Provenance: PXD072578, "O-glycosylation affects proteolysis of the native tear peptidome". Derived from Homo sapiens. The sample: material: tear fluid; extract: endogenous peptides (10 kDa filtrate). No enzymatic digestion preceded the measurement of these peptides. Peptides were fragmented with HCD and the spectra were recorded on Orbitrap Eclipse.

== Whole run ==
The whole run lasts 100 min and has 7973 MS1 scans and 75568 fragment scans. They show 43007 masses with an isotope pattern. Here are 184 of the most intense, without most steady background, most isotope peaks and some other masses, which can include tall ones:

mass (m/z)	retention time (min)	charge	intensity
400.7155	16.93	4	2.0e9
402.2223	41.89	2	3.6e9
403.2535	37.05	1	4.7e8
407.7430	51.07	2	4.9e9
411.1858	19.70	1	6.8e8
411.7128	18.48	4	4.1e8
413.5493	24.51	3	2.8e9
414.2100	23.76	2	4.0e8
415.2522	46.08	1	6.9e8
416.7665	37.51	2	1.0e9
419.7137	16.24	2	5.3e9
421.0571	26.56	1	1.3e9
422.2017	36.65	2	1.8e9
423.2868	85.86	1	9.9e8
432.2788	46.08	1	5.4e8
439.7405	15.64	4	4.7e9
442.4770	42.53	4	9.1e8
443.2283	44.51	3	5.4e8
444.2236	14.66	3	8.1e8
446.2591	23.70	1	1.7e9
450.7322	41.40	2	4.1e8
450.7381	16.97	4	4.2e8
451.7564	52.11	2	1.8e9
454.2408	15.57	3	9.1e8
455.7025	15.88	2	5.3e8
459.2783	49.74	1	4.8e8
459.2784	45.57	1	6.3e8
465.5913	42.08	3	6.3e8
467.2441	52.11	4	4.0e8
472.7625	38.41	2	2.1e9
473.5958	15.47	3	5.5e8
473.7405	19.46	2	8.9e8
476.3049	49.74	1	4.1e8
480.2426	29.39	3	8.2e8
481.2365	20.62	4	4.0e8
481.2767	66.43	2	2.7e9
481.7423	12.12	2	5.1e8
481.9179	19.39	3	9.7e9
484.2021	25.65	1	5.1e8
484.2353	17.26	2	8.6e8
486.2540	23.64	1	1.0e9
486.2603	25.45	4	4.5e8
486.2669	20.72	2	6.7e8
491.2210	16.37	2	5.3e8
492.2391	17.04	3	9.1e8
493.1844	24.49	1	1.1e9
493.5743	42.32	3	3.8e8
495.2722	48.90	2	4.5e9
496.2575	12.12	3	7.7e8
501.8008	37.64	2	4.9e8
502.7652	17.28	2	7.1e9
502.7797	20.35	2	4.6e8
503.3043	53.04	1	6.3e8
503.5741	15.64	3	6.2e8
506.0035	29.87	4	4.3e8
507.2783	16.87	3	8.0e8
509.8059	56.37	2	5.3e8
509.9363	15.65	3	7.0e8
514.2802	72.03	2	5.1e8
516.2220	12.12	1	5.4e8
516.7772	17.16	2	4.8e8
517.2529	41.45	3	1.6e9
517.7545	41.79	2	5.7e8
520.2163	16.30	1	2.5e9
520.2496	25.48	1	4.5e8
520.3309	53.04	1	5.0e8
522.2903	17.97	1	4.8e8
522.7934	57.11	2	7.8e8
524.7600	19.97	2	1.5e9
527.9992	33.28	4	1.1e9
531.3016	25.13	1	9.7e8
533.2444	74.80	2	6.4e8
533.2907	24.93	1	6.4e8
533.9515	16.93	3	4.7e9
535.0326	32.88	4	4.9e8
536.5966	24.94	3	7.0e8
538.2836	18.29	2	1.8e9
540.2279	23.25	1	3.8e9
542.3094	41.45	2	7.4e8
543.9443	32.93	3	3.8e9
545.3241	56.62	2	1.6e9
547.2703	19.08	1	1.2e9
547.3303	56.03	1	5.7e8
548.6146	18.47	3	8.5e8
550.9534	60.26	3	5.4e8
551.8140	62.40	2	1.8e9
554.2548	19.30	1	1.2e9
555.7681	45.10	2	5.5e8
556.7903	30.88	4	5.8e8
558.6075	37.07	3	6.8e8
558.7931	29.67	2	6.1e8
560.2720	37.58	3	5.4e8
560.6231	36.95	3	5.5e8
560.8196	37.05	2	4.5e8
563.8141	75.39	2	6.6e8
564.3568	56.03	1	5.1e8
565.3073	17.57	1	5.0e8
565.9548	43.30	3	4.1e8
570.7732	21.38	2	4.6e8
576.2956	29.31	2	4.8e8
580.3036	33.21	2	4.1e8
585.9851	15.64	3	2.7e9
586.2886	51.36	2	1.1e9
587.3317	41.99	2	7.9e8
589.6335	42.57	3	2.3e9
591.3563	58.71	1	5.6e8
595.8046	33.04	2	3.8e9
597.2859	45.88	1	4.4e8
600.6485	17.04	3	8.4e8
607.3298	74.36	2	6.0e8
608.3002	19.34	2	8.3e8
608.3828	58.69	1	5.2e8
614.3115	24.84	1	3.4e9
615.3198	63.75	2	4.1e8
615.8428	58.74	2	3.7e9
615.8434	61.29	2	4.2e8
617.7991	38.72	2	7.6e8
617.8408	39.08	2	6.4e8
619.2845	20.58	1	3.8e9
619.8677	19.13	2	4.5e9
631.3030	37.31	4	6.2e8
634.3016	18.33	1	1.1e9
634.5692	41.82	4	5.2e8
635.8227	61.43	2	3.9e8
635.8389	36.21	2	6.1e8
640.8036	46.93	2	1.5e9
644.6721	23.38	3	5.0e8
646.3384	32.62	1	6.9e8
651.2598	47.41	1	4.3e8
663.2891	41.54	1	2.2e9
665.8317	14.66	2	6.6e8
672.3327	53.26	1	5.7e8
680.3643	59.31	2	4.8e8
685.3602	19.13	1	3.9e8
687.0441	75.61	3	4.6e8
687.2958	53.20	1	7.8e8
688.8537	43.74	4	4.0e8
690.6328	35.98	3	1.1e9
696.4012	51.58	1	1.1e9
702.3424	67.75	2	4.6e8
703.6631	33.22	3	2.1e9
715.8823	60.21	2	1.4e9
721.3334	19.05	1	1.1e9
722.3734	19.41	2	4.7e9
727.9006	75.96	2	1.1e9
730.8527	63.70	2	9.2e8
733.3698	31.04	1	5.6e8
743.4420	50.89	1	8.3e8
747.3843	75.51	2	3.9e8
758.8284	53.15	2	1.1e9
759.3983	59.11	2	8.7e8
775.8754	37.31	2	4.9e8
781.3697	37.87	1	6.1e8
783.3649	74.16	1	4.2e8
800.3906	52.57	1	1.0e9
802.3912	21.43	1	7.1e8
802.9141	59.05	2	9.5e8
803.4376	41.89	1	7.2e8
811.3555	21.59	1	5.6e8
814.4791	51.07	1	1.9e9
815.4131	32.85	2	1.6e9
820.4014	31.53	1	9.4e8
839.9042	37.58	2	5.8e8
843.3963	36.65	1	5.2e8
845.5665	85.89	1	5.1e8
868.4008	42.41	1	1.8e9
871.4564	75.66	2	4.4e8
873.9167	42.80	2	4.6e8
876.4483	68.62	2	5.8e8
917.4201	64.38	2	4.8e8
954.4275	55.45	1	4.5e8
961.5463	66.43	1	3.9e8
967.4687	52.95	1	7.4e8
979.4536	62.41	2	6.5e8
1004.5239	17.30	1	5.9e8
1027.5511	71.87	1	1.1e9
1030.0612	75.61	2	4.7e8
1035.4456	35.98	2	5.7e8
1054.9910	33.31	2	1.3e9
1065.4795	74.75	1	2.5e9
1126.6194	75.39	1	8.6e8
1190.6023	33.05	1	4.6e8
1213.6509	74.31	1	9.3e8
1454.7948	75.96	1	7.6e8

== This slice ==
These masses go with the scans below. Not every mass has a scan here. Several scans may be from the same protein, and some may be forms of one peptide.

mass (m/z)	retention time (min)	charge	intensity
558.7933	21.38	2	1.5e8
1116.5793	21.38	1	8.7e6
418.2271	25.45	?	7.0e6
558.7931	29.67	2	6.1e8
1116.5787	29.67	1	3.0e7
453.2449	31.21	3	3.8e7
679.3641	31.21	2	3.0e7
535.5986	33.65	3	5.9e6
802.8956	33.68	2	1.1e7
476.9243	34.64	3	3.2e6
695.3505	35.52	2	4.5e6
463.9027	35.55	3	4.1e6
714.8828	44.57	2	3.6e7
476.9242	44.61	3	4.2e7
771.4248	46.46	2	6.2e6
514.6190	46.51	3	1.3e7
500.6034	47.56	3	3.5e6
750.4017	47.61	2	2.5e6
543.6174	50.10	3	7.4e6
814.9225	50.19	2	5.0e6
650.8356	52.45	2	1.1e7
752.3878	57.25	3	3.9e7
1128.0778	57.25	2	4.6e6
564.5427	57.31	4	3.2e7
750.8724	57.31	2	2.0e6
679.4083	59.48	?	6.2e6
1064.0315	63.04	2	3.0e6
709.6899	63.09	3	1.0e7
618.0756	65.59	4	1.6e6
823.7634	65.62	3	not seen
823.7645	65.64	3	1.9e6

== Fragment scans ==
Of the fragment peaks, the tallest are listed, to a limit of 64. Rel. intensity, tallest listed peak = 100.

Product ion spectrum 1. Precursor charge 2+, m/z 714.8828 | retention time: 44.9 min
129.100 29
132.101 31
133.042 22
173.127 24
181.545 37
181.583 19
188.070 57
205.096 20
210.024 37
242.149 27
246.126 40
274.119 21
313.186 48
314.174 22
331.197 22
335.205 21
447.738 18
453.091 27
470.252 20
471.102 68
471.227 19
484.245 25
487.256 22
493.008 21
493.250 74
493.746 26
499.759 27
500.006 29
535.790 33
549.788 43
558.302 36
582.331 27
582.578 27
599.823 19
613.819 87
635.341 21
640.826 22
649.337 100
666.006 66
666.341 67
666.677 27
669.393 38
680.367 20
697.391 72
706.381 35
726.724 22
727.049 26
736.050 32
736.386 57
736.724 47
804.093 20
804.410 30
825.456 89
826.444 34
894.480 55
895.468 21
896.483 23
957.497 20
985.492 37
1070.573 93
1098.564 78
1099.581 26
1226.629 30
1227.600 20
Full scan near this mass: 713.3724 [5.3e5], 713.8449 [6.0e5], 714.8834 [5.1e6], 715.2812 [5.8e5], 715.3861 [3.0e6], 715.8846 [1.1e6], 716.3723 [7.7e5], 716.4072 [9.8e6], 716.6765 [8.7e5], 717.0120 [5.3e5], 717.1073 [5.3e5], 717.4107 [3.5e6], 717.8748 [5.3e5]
Marked peaks: {"132.101": "y1", "331.197": "y3", "487.256": "b4", "697.391": "b6", "825.456": "b7", "985.492": "b8", "493.250": "b8(2+)", "1098.564": "b9", "549.788": "b9(2+)", "1226.629": "b10", "613.819": "b10(2+)", "649.337": "b11(2+)", "313.186": "y3-H2O", "314.174": "y3-NH3", "680.367": "b6-NH3", "484.245": "b8-H2O(2+)", "640.826": "b11-NH3(2+)", "957.497": "a8", "1070.573": "a9", "706.381": "parent-NH3(2+)", "133.042": "immonium C(cam)"}
Hits:
- KRDSPIQC(+57.02)IQAI: 99%
Protein: Lactotransferrin (LTF, P02788)

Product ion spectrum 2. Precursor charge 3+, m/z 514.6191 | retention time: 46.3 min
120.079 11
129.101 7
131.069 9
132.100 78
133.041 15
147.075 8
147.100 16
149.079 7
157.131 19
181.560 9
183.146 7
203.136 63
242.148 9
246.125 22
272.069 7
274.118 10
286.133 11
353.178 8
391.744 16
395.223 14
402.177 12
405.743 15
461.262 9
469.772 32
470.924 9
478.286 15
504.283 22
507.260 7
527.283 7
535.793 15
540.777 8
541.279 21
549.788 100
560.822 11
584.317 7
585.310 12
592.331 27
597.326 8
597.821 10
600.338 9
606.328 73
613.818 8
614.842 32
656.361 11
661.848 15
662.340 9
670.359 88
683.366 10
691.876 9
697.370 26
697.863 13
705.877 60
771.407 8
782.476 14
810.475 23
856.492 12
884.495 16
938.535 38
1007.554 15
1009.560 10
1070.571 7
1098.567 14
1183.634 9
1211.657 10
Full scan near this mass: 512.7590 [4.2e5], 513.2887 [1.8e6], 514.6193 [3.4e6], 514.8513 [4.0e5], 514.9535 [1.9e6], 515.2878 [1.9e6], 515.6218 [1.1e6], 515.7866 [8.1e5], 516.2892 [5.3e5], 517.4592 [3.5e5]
Relative to scan 1, the neutral mass is about 113.08 Da heavier. Shared peaks include scan 1's y1. Moved by the same mass, divided by the ion's charge: that scan's b4 to 600.338 (b5 here), b6 to 810.475 (b7 here), b7 to 938.535 (b8 here), b8 to 1098.567 (b9 here), b8(2+) to 549.788 (b9(2+) here).
Marked peaks: {"132.100": "y1", "203.136": "y2", "600.338": "b5", "810.475": "b7", "405.743": "b7(2+)", "938.535": "b8", "469.772": "b8(2+)", "1098.567": "b9", "549.788": "b9(2+)", "1211.657": "b10", "606.328": "b10(2+)", "670.359": "b11(2+)", "705.877": "b12(2+)", "461.262": "b8-NH3(2+)", "540.777": "b9-H2O(2+)", "541.279": "b9-NH3(2+)", "597.326": "b10-H2O(2+)", "597.821": "b10-NH3(2+)", "661.848": "b11-NH3(2+)", "697.370": "b12-NH3(2+)", "1070.571": "a9", "242.148": "internal IQ", "246.125": "internal C(+57.02)I-CO", "274.118": "internal C(+57.02)I", "402.177": "internal IQC(+57.02)", "133.041": "immonium C(cam)"}
Hits:
- IKRDSPIQC(+57.02)IQAI: 99%
Protein: Lactotransferrin (LTF, P02788)

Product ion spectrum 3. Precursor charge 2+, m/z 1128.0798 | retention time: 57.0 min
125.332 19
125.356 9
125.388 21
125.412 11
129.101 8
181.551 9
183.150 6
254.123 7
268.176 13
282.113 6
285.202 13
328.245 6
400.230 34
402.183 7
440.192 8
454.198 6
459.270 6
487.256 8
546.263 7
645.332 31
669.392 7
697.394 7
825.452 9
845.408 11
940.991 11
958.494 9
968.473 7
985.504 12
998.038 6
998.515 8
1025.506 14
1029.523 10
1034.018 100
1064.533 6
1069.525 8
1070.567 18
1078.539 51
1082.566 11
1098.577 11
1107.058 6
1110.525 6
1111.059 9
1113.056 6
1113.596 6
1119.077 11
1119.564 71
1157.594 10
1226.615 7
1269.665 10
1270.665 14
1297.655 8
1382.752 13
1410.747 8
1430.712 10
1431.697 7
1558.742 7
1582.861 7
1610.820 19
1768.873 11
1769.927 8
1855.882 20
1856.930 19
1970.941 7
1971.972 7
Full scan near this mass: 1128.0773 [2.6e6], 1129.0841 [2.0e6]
Against scan 1, this peptide measures about 826.39 Da heavier. The peaks in common include that scan's b4, b6, b7, b8, b9 and b10. Shifted by that mass: that scan's y1 to 958.494 (y9 here), y3 to 1157.594 (y11 here).
Marked peaks: {"645.332": "y6", "845.408": "y8", "958.494": "y9", "1029.523": "y10", "1157.594": "y11", "1270.665": "y12", "1430.712": "y13", "1558.742": "y14", "1768.873": "y16", "1970.941": "y18", "285.202": "b2", "400.230": "b3", "487.256": "b4", "697.394": "b6", "825.452": "b7", "985.504": "b8", "1098.577": "b9", "1226.615": "b10", "1297.655": "b11", "1410.747": "b12", "1610.820": "b14", "940.991": "b16(2+)", "1034.018": "b18(2+)", "1069.525": "b19(2+)", "268.176": "b2-NH3", "968.473": "b8-NH3", "1025.506": "b18-NH3(2+)", "1070.567": "a9", "1269.665": "a11", "1382.752": "a12", "1119.077": "parent-H2O(2+)", "1119.564": "parent-NH3(2+)"}
Hits:
- KRDSPIQC(+57.02)IQAIAENRADAV: 99%
Protein: Lactotransferrin (LTF, P02788)

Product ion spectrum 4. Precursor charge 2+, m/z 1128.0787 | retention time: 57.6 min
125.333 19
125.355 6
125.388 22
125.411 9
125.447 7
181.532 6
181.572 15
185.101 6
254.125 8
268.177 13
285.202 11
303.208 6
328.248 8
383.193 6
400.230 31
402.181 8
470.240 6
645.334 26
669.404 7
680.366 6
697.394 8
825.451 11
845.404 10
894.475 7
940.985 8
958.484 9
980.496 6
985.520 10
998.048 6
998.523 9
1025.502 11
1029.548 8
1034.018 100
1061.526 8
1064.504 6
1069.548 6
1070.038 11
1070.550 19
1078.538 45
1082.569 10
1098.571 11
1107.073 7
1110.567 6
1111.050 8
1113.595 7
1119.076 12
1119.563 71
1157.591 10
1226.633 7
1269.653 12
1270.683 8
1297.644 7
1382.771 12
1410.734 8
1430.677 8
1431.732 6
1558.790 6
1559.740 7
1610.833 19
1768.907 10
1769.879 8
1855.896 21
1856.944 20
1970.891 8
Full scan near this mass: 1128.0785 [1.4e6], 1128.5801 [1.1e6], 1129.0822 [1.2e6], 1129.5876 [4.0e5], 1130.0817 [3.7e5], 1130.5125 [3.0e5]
Same precursor as scan 3. Recurring here: that scan's b18(2+), b19(2+), y6, y8, y9, y11, y12 and y16.
Marked peaks: {"645.334": "y6", "845.404": "y8", "958.484": "y9", "1029.548": "y10", "1157.591": "y11", "1270.683": "y12", "1558.790": "y14", "1768.907": "y16", "285.202": "b2", "400.230": "b3", "697.394": "b6", "825.451": "b7", "1098.571": "b9", "1226.633": "b10", "1297.644": "b11", "1410.734": "b12", "1610.833": "b14", "940.985": "b16(2+)", "1034.018": "b18(2+)", "1069.548": "b19(2+)", "268.177": "b2-NH3", "470.240": "b4-NH3", "680.366": "b6-NH3", "1025.502": "b18-NH3(2+)", "669.404": "a6", "1119.076": "parent-H2O(2+)", "1119.563": "parent-NH3(2+)", "402.181": "internal IQC(+57.02)"}
Hits:
- KRDSPIQC(+57.02)IQAIAENRADAV: 99%
Protein: Lactotransferrin (LTF, P02788)

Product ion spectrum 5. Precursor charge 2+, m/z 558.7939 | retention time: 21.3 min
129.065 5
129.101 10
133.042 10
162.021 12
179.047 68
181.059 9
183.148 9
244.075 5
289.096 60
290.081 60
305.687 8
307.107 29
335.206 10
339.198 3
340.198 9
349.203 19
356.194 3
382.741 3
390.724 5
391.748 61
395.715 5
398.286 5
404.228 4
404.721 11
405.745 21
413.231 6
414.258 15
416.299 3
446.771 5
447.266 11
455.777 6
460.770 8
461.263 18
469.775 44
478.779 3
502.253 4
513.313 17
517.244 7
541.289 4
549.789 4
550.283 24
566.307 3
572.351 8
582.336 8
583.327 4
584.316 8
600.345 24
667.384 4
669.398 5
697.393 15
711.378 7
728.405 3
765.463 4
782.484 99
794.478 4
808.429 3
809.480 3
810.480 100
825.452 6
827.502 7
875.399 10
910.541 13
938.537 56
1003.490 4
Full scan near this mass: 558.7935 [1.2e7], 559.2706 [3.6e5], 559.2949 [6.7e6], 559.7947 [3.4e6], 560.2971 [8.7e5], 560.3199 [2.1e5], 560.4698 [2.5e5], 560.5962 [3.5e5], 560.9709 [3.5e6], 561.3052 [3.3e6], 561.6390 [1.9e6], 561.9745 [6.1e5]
Relative to scan 2, this peptide measures about 425.26 Da lighter. The peaks in common include scan 2's b5, b7, b7(2+), b8 and b8(2+).
Marked peaks: {"179.047": "y1", "307.107": "y2", "517.244": "y4", "875.399": "y7", "1003.490": "y8", "502.253": "y8(2+)", "398.286": "b3", "513.313": "b4", "600.345": "b5", "697.393": "b6", "349.203": "b6(2+)", "810.480": "b7", "405.745": "b7(2+)", "938.537": "b8", "469.775": "b8(2+)", "289.096": "y2-H2O", "290.081": "y2-NH3", "582.336": "b5-H2O", "340.198": "b6-H2O(2+)", "460.770": "b8-H2O(2+)", "461.263": "b8-NH3(2+)", "572.351": "a5", "669.398": "a6", "782.484": "a7", "910.541": "a8", "549.789": "parent-H2O(2+)", "550.283": "parent-NH3(2+)", "133.042": "immonium C(cam)"}
Hits:
- IKRDSPIQC(+57.02): 99%
Protein: Lactotransferrin (LTF, P02788)

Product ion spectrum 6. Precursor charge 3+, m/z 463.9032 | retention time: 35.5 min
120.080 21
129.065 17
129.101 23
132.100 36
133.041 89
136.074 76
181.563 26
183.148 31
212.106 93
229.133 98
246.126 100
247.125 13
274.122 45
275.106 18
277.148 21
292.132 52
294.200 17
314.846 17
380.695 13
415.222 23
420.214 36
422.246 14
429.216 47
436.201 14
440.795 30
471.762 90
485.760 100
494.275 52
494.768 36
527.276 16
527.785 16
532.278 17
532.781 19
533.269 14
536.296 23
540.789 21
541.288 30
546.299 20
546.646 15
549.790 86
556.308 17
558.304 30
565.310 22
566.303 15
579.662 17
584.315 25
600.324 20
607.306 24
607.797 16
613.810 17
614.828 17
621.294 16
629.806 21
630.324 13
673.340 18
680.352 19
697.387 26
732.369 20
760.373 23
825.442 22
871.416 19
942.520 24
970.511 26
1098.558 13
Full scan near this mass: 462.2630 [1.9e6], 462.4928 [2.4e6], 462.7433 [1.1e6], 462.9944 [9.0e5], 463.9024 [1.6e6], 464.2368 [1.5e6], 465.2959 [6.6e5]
Marked peaks: {"132.100": "y1", "292.132": "y2", "533.269": "y4", "630.324": "y5", "274.122": "b2", "673.340": "b5", "760.373": "b6", "380.695": "b6(2+)", "429.216": "b7(2+)", "970.511": "b8", "485.760": "b8(2+)", "1098.558": "b9", "549.790": "b9(2+)", "629.806": "b10(2+)", "541.288": "b4-NH3", "420.214": "b7-H2O(2+)", "540.789": "b9-H2O(2+)", "621.294": "b10-NH3(2+)", "133.041": "a1", "246.126": "a2", "942.520": "a8"}
Hits:
- C(+57.02)IKRDSPIQC(+57.02)I: 99%
Protein: Lactotransferrin (LTF, P02788)

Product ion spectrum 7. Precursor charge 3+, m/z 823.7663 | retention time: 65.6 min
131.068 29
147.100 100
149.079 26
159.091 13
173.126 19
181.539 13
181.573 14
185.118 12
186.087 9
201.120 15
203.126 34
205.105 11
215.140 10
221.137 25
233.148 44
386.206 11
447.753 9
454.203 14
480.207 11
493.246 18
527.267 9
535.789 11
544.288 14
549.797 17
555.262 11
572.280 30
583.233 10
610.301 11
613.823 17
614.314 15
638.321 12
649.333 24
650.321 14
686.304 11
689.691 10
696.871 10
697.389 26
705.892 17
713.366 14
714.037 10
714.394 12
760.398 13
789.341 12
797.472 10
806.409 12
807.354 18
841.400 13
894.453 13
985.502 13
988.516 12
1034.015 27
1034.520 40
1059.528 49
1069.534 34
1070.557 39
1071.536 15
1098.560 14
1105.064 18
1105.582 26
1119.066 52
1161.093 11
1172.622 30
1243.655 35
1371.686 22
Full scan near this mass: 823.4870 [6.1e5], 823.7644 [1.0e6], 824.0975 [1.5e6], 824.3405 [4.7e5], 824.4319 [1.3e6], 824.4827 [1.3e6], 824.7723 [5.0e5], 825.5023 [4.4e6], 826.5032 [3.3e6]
Against scan 3, the neutral mass is about 214.13 Da heavier. Recurring here: that scan's b6, b8, b9, b18(2+) and b19(2+). Moved by the same mass: scan 3's y8 to 1059.528 (y10 here), y9 to 1172.622 (y11 here), y10 to 1243.655 (y12 here).
Marked peaks: {"233.148": "y2", "988.516": "y9", "1059.528": "y10", "1172.622": "y11", "1243.655": "y12", "1371.686": "y13", "697.389": "b6", "985.502": "b8", "493.246": "b8(2+)", "1098.560": "b9", "549.797": "b9(2+)", "613.823": "b10(2+)", "649.333": "b11(2+)", "705.892": "b12(2+)", "1034.015": "b18(2+)", "1069.534": "b19(2+)", "1119.066": "b20(2+)", "215.140": "y2-H2O", "696.871": "b12-H2O(2+)", "1161.093": "b21-NH3(2+)", "1034.520": "b18(2+) iso1"}
Hits:
- KRDSPIQC(+57.02)IQAIAENRADAVTL: 90%
Protein: Lactotransferrin (LTF, P02788)

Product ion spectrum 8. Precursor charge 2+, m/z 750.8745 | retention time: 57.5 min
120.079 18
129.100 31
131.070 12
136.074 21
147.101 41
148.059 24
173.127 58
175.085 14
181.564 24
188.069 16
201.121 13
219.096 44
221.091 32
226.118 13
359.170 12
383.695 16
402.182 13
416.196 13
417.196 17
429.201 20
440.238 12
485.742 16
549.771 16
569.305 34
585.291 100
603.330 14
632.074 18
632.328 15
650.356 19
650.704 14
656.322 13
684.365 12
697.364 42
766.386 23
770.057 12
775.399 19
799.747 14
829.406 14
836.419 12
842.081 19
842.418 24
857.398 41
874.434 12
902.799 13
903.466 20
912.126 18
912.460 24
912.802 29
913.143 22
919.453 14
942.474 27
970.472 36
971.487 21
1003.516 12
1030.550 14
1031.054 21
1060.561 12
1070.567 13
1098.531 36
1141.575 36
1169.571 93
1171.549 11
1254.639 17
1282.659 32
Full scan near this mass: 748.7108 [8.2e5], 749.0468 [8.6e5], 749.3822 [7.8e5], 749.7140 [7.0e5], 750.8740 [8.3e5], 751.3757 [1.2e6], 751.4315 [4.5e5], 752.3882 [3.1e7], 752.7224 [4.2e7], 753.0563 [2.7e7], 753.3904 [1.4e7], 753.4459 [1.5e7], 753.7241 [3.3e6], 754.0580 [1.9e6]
Marked peaks: {"148.059": "y1", "219.096": "y2", "359.170": "b3", "569.305": "b5", "697.364": "b6", "857.398": "b7", "429.201": "b7(2+)", "970.472": "b8", "485.742": "b8(2+)", "1098.531": "b9", "549.771": "b9(2+)", "1169.571": "b10", "585.291": "b10(2+)", "1282.659": "b11", "1141.575": "a10", "402.182": "internal IQC(+57.02)"}
Hits:
- RDSPIQC(+57.02)IQAIAE: 99%
Protein: Lactotransferrin (LTF, P02788)

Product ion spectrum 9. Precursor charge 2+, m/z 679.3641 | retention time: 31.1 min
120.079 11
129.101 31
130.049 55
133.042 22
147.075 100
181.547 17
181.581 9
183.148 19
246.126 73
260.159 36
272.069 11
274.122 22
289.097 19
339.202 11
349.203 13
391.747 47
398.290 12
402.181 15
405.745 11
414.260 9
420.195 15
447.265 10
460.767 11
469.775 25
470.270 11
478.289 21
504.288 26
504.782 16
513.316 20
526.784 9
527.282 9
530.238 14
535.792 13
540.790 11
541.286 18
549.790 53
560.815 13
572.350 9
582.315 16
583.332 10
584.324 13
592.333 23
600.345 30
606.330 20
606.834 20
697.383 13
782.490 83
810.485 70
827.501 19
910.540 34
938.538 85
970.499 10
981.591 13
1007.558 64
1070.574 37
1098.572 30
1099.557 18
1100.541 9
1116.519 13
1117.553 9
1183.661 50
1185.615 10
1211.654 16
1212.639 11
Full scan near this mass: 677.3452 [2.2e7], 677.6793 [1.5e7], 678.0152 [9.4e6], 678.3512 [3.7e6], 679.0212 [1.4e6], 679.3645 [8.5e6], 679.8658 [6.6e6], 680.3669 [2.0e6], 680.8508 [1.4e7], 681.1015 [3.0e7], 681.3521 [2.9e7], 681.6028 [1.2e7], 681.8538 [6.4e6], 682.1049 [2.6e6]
Compared with scan 2, this peptide measures about 184.12 Da lighter. Recurring here: that scan's b7, b7(2+), b8, b8(2+), b9, b9(2+), b10 and b10(2+).
Marked peaks: {"147.075": "y1", "260.159": "y2", "420.195": "y3", "398.290": "b3", "513.316": "b4", "600.345": "b5", "349.203": "b6(2+)", "810.485": "b7", "405.745": "b7(2+)", "938.538": "b8", "469.775": "b8(2+)", "1098.572": "b9", "549.790": "b9(2+)", "1211.654": "b10", "606.330": "b10(2+)", "130.049": "y1-NH3", "402.181": "y3-H2O", "530.238": "y4-H2O", "460.767": "b8-H2O(2+)", "540.790": "b9-H2O(2+)", "572.350": "a5", "782.490": "a7", "910.540": "a8", "1070.574": "a9", "1183.661": "a10", "246.126": "internal C(+57.02)I-CO", "274.122": "internal C(+57.02)I", "289.097": "internal QC(+57.02)", "339.202": "internal PIQ", "133.042": "immonium C(cam)", "606.834": "b10(2+) iso1"}
Hits:
- IKRDSPIQC(+57.02)IQ: 99%
Protein: Lactotransferrin (LTF, P02788)

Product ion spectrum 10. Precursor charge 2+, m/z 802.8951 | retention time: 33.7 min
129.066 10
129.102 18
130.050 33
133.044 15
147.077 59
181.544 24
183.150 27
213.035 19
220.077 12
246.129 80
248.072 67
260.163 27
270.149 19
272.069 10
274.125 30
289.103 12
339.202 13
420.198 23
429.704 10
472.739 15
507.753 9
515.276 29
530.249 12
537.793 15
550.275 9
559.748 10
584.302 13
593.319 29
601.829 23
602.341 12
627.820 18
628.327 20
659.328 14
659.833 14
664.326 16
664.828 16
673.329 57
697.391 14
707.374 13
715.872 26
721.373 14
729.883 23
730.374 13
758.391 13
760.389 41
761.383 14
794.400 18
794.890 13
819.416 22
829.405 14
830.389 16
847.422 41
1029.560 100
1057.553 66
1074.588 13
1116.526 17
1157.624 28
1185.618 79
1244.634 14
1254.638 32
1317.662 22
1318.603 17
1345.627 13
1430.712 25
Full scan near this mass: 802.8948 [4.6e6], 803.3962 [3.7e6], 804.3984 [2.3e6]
Against scan 9, this peptide measures about 247.06 Da heavier. The peaks in common include scan 9's y1, y2 and y3. Moved by the same mass, divided by the ion's charge: that scan's b4 to 760.389 (b6 here), b5 to 847.422 (b7 here), b6(2+) to 472.739 (b8(2+) here), b7 to 1057.553 (b9 here), b8 to 1185.618 (b10 here).
Marked peaks: {"147.077": "y1", "260.163": "y2", "420.198": "y3", "758.391": "y6", "1244.634": "y10", "248.072": "b2", "760.389": "b6", "847.422": "b7", "472.739": "b8(2+)", "1057.553": "b9", "1185.618": "b10", "593.319": "b10(2+)", "1345.627": "b11", "673.329": "b11(2+)", "729.883": "b12(2+)", "129.066": "y1-H2O", "130.050": "y1-NH3", "550.275": "y9-NH3(2+)", "628.327": "b5-NH3", "829.405": "b7-H2O", "830.389": "b7-NH3", "584.302": "b10-H2O(2+)", "664.326": "b11-H2O(2+)", "220.077": "a2", "1029.560": "a9", "1157.624": "a10", "794.400": "parent-NH3(2+)", "246.129": "internal C(+57.02)I-CO", "274.125": "internal C(+57.02)I", "133.044": "immonium C(cam)", "664.828": "b11-H2O(2+) iso1"}
Hits:
- SC(+57.02)IKRDSPIQC(+57.02)IQ: 99%
Protein: Lactotransferrin (LTF, P02788)

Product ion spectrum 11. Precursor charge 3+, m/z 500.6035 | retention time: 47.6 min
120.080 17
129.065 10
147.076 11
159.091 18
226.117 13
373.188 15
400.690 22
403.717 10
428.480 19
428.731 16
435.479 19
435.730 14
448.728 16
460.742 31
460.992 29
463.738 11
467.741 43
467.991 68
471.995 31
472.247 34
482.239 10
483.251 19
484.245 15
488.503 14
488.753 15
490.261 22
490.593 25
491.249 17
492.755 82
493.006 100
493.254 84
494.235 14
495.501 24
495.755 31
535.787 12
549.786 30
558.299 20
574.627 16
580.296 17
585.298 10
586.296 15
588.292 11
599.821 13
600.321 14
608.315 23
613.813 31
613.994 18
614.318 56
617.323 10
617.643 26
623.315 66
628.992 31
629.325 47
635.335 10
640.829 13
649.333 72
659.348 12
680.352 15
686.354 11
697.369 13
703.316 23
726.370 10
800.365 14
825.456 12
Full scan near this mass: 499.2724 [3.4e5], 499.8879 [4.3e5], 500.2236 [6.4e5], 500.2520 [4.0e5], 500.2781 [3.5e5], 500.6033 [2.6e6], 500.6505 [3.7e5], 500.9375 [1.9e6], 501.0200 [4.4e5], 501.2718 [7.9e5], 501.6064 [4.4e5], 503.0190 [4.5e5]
Against scan 1, the neutral mass is about 71.04 Da heavier. Shared peaks include scan 1's b7, b9(2+), b10(2+) and b11(2+).
Marked peaks: {"686.354": "y12(2+)", "825.456": "b7", "549.786": "b9(2+)", "613.813": "b10(2+)", "649.333": "b11(2+)", "484.245": "b8-H2O(2+)", "640.829": "b11-NH3(2+)", "697.369": "b12-NH3(2+)"}
Hits:
- KRDSPIQC(+57.02)IQAIA: 99%
Protein: Lactotransferrin (LTF, P02788)

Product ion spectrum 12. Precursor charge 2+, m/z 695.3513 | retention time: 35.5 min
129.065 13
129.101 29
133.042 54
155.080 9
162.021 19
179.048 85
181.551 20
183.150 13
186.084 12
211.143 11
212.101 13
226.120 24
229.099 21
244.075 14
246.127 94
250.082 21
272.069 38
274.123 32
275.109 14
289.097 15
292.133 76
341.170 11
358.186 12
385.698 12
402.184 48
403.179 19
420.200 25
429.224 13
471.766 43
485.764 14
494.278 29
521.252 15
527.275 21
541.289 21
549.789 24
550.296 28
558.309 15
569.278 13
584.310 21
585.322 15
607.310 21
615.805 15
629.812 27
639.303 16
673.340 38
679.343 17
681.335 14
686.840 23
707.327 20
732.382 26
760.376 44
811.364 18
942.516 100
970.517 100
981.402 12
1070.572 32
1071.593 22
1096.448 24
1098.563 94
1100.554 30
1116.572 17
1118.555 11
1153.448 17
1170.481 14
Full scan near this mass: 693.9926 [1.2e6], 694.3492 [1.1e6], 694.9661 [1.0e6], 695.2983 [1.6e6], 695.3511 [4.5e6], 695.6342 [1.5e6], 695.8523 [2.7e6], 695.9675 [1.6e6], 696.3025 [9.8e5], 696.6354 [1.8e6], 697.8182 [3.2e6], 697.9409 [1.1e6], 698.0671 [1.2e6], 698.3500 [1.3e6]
Same neutral mass as scan 6, in a different charge state and at about the same time. Recurring here: that scan's b6, b7(2+), b8, b8(2+), b9, b9(2+), b10(2+) and y2.
Marked peaks: {"292.133": "y2", "1116.572": "y9", "274.123": "b2", "558.309": "b4", "673.340": "b5", "760.376": "b6", "429.224": "b7(2+)", "970.517": "b8", "485.764": "b8(2+)", "1098.563": "b9", "549.789": "b9(2+)", "629.812": "b10(2+)", "402.184": "y3-H2O", "541.289": "b4-NH3", "133.042": "a1", "246.127": "a2", "732.382": "a6", "942.516": "a8", "1070.572": "a9", "686.840": "parent-NH3(2+)", "550.296": "b9(2+) iso1"}
Hits:
- C(+57.02)IKRDSPIQC(+57.02)I: 99%
Protein: Lactotransferrin (LTF, P02788)

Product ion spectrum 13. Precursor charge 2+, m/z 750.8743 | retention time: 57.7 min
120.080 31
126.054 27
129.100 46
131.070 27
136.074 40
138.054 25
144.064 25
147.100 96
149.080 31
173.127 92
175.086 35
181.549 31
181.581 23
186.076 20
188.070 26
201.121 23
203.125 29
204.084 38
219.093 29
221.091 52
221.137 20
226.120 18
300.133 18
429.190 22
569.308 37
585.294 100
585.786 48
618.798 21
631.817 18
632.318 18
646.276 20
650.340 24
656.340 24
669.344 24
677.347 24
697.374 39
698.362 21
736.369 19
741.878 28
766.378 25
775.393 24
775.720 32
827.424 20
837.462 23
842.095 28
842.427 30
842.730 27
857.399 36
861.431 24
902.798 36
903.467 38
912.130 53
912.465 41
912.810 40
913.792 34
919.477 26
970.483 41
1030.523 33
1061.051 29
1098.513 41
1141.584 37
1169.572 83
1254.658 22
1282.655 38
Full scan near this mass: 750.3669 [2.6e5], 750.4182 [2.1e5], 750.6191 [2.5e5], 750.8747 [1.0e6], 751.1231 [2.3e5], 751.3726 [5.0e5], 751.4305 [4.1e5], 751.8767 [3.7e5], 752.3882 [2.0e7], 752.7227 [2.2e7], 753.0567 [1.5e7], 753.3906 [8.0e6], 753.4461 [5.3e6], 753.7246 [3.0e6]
Same precursor as scan 8 and at about the same time. The peaks in common include scan 8's b5, b6, b7, b8, b10, b10(2+) and b11.
Marked peaks: {"569.308": "b5", "697.374": "b6", "857.399": "b7", "970.483": "b8", "1169.572": "b10", "585.294": "b10(2+)", "1282.655": "b11", "677.347": "b12(2+)", "1141.584": "a10", "741.878": "parent-H2O(2+)"}
Hits:
- RDSPIQC(+57.02)IQAIAE: 99%
Protein: Lactotransferrin (LTF, P02788)

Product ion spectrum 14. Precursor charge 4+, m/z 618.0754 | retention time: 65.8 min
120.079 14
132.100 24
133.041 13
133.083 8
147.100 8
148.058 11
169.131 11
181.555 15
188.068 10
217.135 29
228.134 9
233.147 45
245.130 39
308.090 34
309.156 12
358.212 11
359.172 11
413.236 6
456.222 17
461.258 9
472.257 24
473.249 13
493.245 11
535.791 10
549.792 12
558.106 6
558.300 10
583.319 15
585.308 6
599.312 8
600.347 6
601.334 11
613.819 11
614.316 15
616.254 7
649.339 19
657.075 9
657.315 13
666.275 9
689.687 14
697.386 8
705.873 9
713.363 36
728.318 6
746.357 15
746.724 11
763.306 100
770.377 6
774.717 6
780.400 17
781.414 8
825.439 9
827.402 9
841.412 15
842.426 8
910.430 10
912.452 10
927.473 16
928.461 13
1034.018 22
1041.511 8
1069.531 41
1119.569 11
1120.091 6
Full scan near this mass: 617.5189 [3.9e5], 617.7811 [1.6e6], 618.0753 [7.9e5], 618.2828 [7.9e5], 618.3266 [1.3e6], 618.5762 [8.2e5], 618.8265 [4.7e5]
Same neutral mass as scan 7, in a different charge state and at about the same time. The peaks in common include that scan's b6, b8(2+), b9(2+), b10(2+), b11(2+), b18(2+), b19(2+) and y2.
Marked peaks: {"132.100": "y1", "233.147": "y2", "697.386": "b6", "825.439": "b7", "413.236": "b7(2+)", "493.245": "b8(2+)", "549.792": "b9(2+)", "613.819": "b10(2+)", "649.339": "b11(2+)", "705.873": "b12(2+)", "1034.018": "b18(2+)", "689.687": "b18(3+)", "1069.531": "b19(2+)", "713.363": "b19(3+)", "842.426": "y8-NH3", "1041.511": "y10-H2O", "133.041": "immonium C(cam)", "614.316": "b10(2+) iso1"}
Hits:
- KRDSPIQC(+57.02)IQAIAENRADAVTL: 99%
Protein: Lactotransferrin (LTF, P02788)

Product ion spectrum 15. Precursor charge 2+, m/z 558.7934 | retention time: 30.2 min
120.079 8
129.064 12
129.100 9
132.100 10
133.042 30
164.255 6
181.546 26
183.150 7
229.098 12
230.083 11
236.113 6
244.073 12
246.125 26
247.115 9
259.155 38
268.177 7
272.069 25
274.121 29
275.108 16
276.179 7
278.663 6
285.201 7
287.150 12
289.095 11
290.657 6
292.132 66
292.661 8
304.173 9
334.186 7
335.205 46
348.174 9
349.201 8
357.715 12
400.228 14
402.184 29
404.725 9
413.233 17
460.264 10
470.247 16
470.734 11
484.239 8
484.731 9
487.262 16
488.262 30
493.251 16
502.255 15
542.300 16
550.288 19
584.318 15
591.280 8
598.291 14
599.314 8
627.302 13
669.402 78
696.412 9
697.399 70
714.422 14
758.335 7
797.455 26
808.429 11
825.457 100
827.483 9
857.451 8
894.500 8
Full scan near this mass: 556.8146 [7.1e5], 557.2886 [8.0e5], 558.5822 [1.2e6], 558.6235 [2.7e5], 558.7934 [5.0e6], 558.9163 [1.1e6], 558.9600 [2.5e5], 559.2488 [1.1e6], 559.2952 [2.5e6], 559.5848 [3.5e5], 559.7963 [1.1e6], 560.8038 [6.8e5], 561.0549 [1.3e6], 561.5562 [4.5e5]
Relative to scan 6, this peptide measures about 273.12 Da lighter. Recurring here: scan 6's y1 and y2. Shifted by that mass, divided by the ion's charge: scan 6's b5 to 400.228 (b3 here), b6 to 487.262 (b4 here), b7(2+) to 292.661 (b5(2+) here), b8 to 697.399 (b6 here), b8(2+) to 349.201 (b6(2+) here).
Marked peaks: {"132.100": "y1", "292.132": "y2", "285.201": "b2", "400.228": "b3", "487.262": "b4", "584.318": "b5", "292.661": "b5(2+)", "697.399": "b6", "349.201": "b6(2+)", "825.457": "b7", "413.233": "b7(2+)", "493.251": "b8(2+)", "274.121": "y2-H2O", "268.177": "b2-NH3", "808.429": "b7-NH3", "404.725": "b7-NH3(2+)", "484.239": "b8-H2O(2+)", "484.731": "b8-NH3(2+)", "669.402": "a6", "550.288": "parent-NH3(2+)", "133.042": "immonium C(cam)"}
Hits:
- KRDSPIQC(+57.02)I: 99%
Protein: Lactotransferrin (LTF, P02788)

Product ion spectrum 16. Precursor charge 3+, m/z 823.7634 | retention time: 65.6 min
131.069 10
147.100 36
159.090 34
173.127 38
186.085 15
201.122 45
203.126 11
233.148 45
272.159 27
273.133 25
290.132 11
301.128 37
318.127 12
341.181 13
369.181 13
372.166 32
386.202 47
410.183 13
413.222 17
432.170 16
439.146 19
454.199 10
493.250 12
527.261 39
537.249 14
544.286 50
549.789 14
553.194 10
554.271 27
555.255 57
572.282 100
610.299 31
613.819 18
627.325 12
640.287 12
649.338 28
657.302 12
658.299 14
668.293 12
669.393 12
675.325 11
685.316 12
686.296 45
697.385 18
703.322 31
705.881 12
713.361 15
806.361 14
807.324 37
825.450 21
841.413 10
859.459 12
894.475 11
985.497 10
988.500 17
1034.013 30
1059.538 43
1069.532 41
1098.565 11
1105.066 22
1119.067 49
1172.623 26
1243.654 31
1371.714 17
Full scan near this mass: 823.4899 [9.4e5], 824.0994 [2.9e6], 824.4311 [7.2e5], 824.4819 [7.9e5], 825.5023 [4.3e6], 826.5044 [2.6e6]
Same neutral mass as scan 14, in a different charge state and at about the same time. Recurring here: scan 14's b8(2+), b9(2+), b10(2+), b11(2+), b12(2+), b18(2+), b19(2+) and y2.
Marked peaks: {"233.148": "y2", "859.459": "y8", "988.500": "y9", "1059.538": "y10", "1172.623": "y11", "1243.654": "y12", "1371.714": "y13", "697.385": "b6", "825.450": "b7", "413.222": "b7(2+)", "985.497": "b8", "493.250": "b8(2+)", "1098.565": "b9", "549.789": "b9(2+)", "613.819": "b10(2+)", "649.338": "b11(2+)", "705.881": "b12(2+)", "1034.013": "b18(2+)", "1069.532": "b19(2+)", "1119.067": "b20(2+)", "272.159": "internal AVT"}
Hits:
- KRDSPIQC(+57.02)IQAIAENRADAVTL: 99%
Protein: Lactotransferrin (LTF, P02788)

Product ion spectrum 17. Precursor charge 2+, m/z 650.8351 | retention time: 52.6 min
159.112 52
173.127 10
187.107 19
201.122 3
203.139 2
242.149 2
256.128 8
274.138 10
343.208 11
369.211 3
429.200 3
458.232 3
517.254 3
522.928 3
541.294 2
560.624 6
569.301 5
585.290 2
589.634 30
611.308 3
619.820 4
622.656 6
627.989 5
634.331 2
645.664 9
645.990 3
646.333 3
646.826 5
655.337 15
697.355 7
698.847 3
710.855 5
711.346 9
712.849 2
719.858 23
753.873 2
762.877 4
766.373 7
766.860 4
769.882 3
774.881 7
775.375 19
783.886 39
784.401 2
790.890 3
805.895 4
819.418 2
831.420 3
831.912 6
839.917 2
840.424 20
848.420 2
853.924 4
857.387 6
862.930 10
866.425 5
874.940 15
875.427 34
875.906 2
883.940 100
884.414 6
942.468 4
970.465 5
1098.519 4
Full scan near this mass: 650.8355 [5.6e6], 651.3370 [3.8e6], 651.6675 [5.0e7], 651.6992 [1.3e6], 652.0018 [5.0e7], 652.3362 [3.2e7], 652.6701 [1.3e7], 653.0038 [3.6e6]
Compared with scan 1, this peptide measures about 128.10 Da lighter. Shifted by that mass, divided by the ion's charge: scan 1's b6 to 569.301 (b5 here), b7 to 697.355 (b6 here), b8 to 857.387 (b7 here), b8(2+) to 429.200 (b7(2+) here), b9 to 970.465 (b8 here).
Marked peaks: {"203.139": "y2", "569.301": "b5", "697.355": "b6", "857.387": "b7", "429.200": "b7(2+)", "970.465": "b8", "1098.519": "b9", "585.290": "b10(2+)"}
Hits:
- RDSPIQC(+57.02)IQAI: 90%
Protein: Lactotransferrin (LTF, P02788)

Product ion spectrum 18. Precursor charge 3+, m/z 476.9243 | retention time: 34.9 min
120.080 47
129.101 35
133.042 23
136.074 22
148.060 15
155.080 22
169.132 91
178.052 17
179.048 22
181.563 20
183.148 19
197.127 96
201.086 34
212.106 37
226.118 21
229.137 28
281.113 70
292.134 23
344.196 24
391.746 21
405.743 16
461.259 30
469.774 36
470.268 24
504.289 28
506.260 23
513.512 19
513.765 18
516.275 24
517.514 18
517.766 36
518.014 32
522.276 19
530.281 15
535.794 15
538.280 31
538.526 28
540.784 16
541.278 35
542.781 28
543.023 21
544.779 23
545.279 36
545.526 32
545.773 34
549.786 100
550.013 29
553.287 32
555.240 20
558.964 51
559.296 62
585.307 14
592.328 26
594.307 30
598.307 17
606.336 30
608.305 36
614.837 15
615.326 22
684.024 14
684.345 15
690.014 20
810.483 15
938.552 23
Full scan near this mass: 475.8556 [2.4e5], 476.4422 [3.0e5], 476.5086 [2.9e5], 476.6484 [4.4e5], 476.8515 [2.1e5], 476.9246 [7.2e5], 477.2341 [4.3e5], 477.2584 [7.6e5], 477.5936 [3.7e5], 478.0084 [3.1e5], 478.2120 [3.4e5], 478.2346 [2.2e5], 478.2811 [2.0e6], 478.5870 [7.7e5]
Relative to scan 9, this peptide measures about 71.04 Da heavier. Shared peaks include scan 9's b7, b7(2+), b8, b8(2+), b9(2+) and b10(2+).
Marked peaks: {"594.307": "y10(2+)", "810.483": "b7", "405.743": "b7(2+)", "938.552": "b8", "469.774": "b8(2+)", "549.786": "b9(2+)", "606.336": "b10(2+)", "201.086": "y2-NH3", "461.259": "b8-NH3(2+)", "540.784": "b9-H2O(2+)", "541.278": "b9-NH3(2+)", "133.042": "immonium C(cam)"}
Hits:
- IKRDSPIQC(+57.02)IQA: 90%
Protein: Lactotransferrin (LTF, P02788)

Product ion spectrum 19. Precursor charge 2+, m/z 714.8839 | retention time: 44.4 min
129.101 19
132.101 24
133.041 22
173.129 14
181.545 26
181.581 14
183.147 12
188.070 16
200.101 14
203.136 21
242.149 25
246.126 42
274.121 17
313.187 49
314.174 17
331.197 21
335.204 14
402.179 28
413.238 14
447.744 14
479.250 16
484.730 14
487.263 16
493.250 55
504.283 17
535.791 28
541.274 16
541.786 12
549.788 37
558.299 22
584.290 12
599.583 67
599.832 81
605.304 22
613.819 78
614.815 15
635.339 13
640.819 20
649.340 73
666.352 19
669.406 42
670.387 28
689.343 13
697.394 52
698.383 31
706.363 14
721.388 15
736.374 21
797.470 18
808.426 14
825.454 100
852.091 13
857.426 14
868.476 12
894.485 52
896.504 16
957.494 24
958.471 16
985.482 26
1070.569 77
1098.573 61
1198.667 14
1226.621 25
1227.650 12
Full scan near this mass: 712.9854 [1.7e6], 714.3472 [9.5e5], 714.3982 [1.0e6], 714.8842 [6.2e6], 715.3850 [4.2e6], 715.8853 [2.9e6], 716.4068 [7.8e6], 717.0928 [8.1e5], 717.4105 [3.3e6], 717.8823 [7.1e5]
Same precursor as scan 1 and at about the same time. Shared peaks include scan 1's b8(2+), b9, b9(2+), b10, b10(2+), b11(2+), y1 and y3.
Marked peaks: {"132.101": "y1", "203.136": "y2", "331.197": "y3", "487.263": "b4", "697.394": "b6", "825.454": "b7", "413.238": "b7(2+)", "985.482": "b8", "493.250": "b8(2+)", "1098.573": "b9", "549.788": "b9(2+)", "1226.621": "b10", "613.819": "b10(2+)", "649.340": "b11(2+)", "313.187": "y3-H2O", "314.174": "y3-NH3", "808.426": "b7-NH3", "484.730": "b8-NH3(2+)", "541.274": "b9-NH3(2+)", "605.304": "b10-NH3(2+)", "640.819": "b11-NH3(2+)", "669.406": "a6", "957.494": "a8", "1070.569": "a9", "706.363": "parent-NH3(2+)", "200.101": "internal QA", "242.149": "internal IQ", "246.126": "internal C(+57.02)I-CO", "274.121": "internal C(+57.02)I", "402.179": "internal IQC(+57.02)", "133.041": "immonium C(cam)"}
Hits:
- KRDSPIQC(+57.02)IQAI: 99%
Protein: Lactotransferrin (LTF, P02788)

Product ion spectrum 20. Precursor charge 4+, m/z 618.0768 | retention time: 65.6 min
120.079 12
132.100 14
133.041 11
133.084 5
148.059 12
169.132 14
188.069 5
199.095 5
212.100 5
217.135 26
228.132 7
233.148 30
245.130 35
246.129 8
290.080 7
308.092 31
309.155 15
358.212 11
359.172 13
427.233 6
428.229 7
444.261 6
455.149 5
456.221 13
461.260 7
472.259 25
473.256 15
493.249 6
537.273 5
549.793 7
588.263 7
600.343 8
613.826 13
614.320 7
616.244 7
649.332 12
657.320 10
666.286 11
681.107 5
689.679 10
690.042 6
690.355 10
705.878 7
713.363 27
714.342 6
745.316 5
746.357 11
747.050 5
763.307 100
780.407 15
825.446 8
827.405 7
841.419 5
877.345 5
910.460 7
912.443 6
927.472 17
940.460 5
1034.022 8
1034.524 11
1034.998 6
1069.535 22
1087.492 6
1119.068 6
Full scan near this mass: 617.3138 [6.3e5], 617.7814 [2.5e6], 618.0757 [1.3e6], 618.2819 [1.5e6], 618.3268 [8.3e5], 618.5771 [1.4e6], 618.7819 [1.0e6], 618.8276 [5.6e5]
The same neutral mass as scan 7, in a different charge state and at about the same time. Recurring here: that scan's b9(2+), b10(2+), b11(2+), b12(2+), b18(2+), b19(2+), b20(2+) and y2.
Marked peaks: {"132.100": "y1", "233.148": "y2", "825.446": "b7", "493.249": "b8(2+)", "549.793": "b9(2+)", "613.826": "b10(2+)", "649.332": "b11(2+)", "705.878": "b12(2+)", "1034.022": "b18(2+)", "689.679": "b18(3+)", "1069.535": "b19(2+)", "713.363": "b19(3+)", "1119.068": "b20(2+)", "456.221": "internal RDSP", "133.041": "immonium C(cam)", "1034.524": "b18(2+) iso1"}
Hits:
- KRDSPIQC(+57.02)IQAIAENRADAVTL: 90%
Protein: Lactotransferrin (LTF, P02788)

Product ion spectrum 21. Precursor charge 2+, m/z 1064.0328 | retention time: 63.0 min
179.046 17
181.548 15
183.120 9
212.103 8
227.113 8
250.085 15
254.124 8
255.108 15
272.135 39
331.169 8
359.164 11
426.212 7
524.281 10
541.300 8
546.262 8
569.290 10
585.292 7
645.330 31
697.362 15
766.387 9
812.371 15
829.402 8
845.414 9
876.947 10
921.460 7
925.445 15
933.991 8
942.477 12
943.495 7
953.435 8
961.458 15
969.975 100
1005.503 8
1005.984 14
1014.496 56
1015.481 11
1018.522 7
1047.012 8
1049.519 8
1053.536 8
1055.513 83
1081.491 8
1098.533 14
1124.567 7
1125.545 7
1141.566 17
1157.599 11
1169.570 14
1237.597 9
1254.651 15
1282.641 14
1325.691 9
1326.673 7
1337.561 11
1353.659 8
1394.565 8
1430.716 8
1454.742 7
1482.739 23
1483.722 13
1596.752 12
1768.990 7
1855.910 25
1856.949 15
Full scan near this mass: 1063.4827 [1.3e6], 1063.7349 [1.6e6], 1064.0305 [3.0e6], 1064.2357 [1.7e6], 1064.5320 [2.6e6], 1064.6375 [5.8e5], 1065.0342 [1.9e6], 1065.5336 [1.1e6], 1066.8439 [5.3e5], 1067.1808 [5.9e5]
Compared with scan 4, the neutral mass is about 128.09 Da lighter. Shared peaks include that scan's y6, y8 and y11. Moved by the same mass: that scan's b3 to 272.135 (b2 here), b7 to 697.362 (b6 here), b10 to 1098.533 (b9 here), b11 to 1169.570 (b10 here), b12 to 1282.641 (b11 here).
Marked peaks: {"645.330": "y6", "845.414": "y8", "1157.599": "y11", "1430.716": "y13", "1855.910": "y17", "272.135": "b2", "359.164": "b3", "697.362": "b6", "1098.533": "b9", "1169.570": "b10", "585.292": "b10(2+)", "1282.641": "b11", "1482.739": "b13", "1596.752": "b14", "876.947": "b15(2+)", "969.975": "b17(2+)", "1005.503": "b18(2+)", "254.124": "b2-H2O", "255.108": "b2-NH3", "953.435": "b8-NH3", "1081.491": "b9-NH3", "961.458": "b17-NH3(2+)", "331.169": "a3", "1454.742": "a13", "1055.513": "parent-NH3(2+)"}
Hits:
- RDSPIQC(+57.02)IQAIAENRADAV: 99%
Protein: Lactotransferrin (LTF, P02788)

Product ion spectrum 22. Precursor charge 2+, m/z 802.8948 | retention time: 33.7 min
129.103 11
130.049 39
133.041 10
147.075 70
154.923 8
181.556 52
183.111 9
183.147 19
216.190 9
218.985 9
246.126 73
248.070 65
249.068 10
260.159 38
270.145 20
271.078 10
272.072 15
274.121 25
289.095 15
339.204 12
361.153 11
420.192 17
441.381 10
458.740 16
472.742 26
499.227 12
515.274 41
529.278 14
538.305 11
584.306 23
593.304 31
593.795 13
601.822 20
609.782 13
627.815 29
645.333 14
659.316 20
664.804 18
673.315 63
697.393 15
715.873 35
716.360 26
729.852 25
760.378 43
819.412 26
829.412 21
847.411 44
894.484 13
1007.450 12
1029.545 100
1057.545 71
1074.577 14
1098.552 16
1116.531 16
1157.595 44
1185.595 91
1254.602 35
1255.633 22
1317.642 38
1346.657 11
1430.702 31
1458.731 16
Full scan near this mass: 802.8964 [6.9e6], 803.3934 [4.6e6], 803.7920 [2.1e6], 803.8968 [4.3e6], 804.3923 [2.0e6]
Same precursor as scan 10 and at about the same time. Shared peaks include that scan's b7, b8(2+), b9, b10, b11(2+), y1, y2 and y3.
Marked peaks: {"147.075": "y1", "260.159": "y2", "420.192": "y3", "1116.531": "y9", "248.070": "b2", "361.153": "b3", "760.378": "b6", "847.411": "b7", "472.742": "b8(2+)", "1057.545": "b9", "529.278": "b9(2+)", "1185.595": "b10", "593.304": "b10(2+)", "673.315": "b11(2+)", "1458.731": "b12", "729.852": "b12(2+)", "130.049": "y1-NH3", "1098.552": "y9-H2O", "829.412": "b7-H2O", "584.306": "b10-H2O(2+)", "664.804": "b11-NH3(2+)", "819.412": "a7", "1029.545": "a9", "246.126": "internal C(+57.02)I-CO", "274.121": "internal C(+57.02)I", "289.095": "internal QC(+57.02)", "339.204": "internal PIQ", "133.041": "immonium C(cam)"}
Hits:
- SC(+57.02)IKRDSPIQC(+57.02)IQ: 99%
Protein: Lactotransferrin (LTF, P02788)

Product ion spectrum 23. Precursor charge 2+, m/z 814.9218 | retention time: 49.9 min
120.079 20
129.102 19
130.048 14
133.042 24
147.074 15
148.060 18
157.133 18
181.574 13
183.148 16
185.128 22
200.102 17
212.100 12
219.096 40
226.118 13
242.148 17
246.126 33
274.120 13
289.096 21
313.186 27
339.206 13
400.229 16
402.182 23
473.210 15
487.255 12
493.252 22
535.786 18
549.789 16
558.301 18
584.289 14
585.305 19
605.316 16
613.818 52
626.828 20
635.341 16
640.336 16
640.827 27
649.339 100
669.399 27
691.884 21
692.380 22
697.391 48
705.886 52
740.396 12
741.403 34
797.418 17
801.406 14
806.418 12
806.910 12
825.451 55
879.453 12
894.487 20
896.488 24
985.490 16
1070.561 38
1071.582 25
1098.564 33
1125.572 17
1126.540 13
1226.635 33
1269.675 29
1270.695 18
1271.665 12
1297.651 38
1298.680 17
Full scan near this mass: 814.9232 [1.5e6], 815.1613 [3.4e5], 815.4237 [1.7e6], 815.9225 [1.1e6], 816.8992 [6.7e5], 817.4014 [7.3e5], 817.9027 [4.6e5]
Against scan 8, this peptide measures about 128.09 Da heavier. Recurring here: scan 8's y1 and y2. Moved by the same mass, divided by the ion's charge: that scan's b3 to 487.255 (b4 here), b5 to 697.391 (b6 here), b6 to 825.451 (b7 here), b7 to 985.490 (b8 here), b7(2+) to 493.252 (b8(2+) here).
Marked peaks: {"148.060": "y1", "219.096": "y2", "400.229": "b3", "487.255": "b4", "697.391": "b6", "825.451": "b7", "985.490": "b8", "493.252": "b8(2+)", "1098.564": "b9", "549.789": "b9(2+)", "1226.635": "b10", "613.818": "b10(2+)", "1297.651": "b11", "649.339": "b11(2+)", "705.886": "b12(2+)", "741.403": "b13(2+)", "130.048": "y1-H2O", "1125.572": "y10-NH3", "605.316": "b10-NH3(2+)", "640.336": "b11-H2O(2+)", "640.827": "b11-NH3(2+)", "669.399": "a6", "1269.675": "a11", "806.418": "parent-NH3(2+)", "157.133": "internal AI-CO", "185.128": "internal AI", "200.102": "internal QA", "242.148": "internal IQ", "246.126": "internal C(+57.02)I-CO", "274.120": "internal C(+57.02)I", "289.096": "internal QC(+57.02)", "313.186": "internal IQA", "402.182": "internal IQC(+57.02)", "133.042": "immonium C(cam)"}
Hits:
- KRDSPIQC(+57.02)IQAIAE: 99%
Protein: Lactotransferrin (LTF, P02788)

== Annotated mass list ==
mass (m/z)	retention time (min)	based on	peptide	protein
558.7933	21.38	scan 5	IKRDSPIQC(+57.02)	LTF
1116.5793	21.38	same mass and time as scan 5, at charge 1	IKRDSPIQC(+57.02)	LTF
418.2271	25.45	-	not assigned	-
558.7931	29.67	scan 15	KRDSPIQC(+57.02)I	LTF
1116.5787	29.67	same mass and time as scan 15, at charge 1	KRDSPIQC(+57.02)I	LTF
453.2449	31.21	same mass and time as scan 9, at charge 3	IKRDSPIQC(+57.02)IQ	LTF
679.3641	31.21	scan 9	IKRDSPIQC(+57.02)IQ	LTF
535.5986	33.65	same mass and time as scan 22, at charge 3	SC(+57.02)IKRDSPIQC(+57.02)IQ	LTF
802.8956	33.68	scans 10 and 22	SC(+57.02)IKRDSPIQC(+57.02)IQ	LTF
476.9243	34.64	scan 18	IKRDSPIQC(+57.02)IQA	LTF
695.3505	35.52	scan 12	C(+57.02)IKRDSPIQC(+57.02)I	LTF
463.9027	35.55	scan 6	C(+57.02)IKRDSPIQC(+57.02)I	LTF
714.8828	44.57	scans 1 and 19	KRDSPIQC(+57.02)IQAI	LTF
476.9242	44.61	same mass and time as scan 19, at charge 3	KRDSPIQC(+57.02)IQAI	LTF
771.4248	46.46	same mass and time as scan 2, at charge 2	IKRDSPIQC(+57.02)IQAI	LTF
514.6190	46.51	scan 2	IKRDSPIQC(+57.02)IQAI	LTF
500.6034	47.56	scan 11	KRDSPIQC(+57.02)IQAIA	LTF
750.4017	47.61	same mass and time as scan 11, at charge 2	KRDSPIQC(+57.02)IQAIA	LTF
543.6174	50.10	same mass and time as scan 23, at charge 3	KRDSPIQC(+57.02)IQAIAE	LTF
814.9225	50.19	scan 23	KRDSPIQC(+57.02)IQAIAE	LTF
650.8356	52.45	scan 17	RDSPIQC(+57.02)IQAI	LTF
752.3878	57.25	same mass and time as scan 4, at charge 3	KRDSPIQC(+57.02)IQAIAENRADAV	LTF
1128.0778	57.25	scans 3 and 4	KRDSPIQC(+57.02)IQAIAENRADAV	LTF
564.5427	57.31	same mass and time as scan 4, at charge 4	KRDSPIQC(+57.02)IQAIAENRADAV	LTF
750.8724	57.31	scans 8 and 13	RDSPIQC(+57.02)IQAIAE	LTF
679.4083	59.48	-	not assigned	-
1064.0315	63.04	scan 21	RDSPIQC(+57.02)IQAIAENRADAV	LTF
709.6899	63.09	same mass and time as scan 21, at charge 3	RDSPIQC(+57.02)IQAIAENRADAV	LTF
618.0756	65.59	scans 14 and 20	KRDSPIQC(+57.02)IQAIAENRADAVTL	LTF
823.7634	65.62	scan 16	KRDSPIQC(+57.02)IQAIAENRADAVTL	LTF
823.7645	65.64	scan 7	KRDSPIQC(+57.02)IQAIAENRADAVTL	LTF

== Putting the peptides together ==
- Scans 1, 2, 3, 4, 5, 6, 7, 8, 9, 10, 11, 12, 13, 14, 15, 16, 17, 18, 19, 20, 21, 22 and 23: 15 peptides of Lactotransferrin (LTF, P02788). These scans cover residues 54-78 of its 710 residues.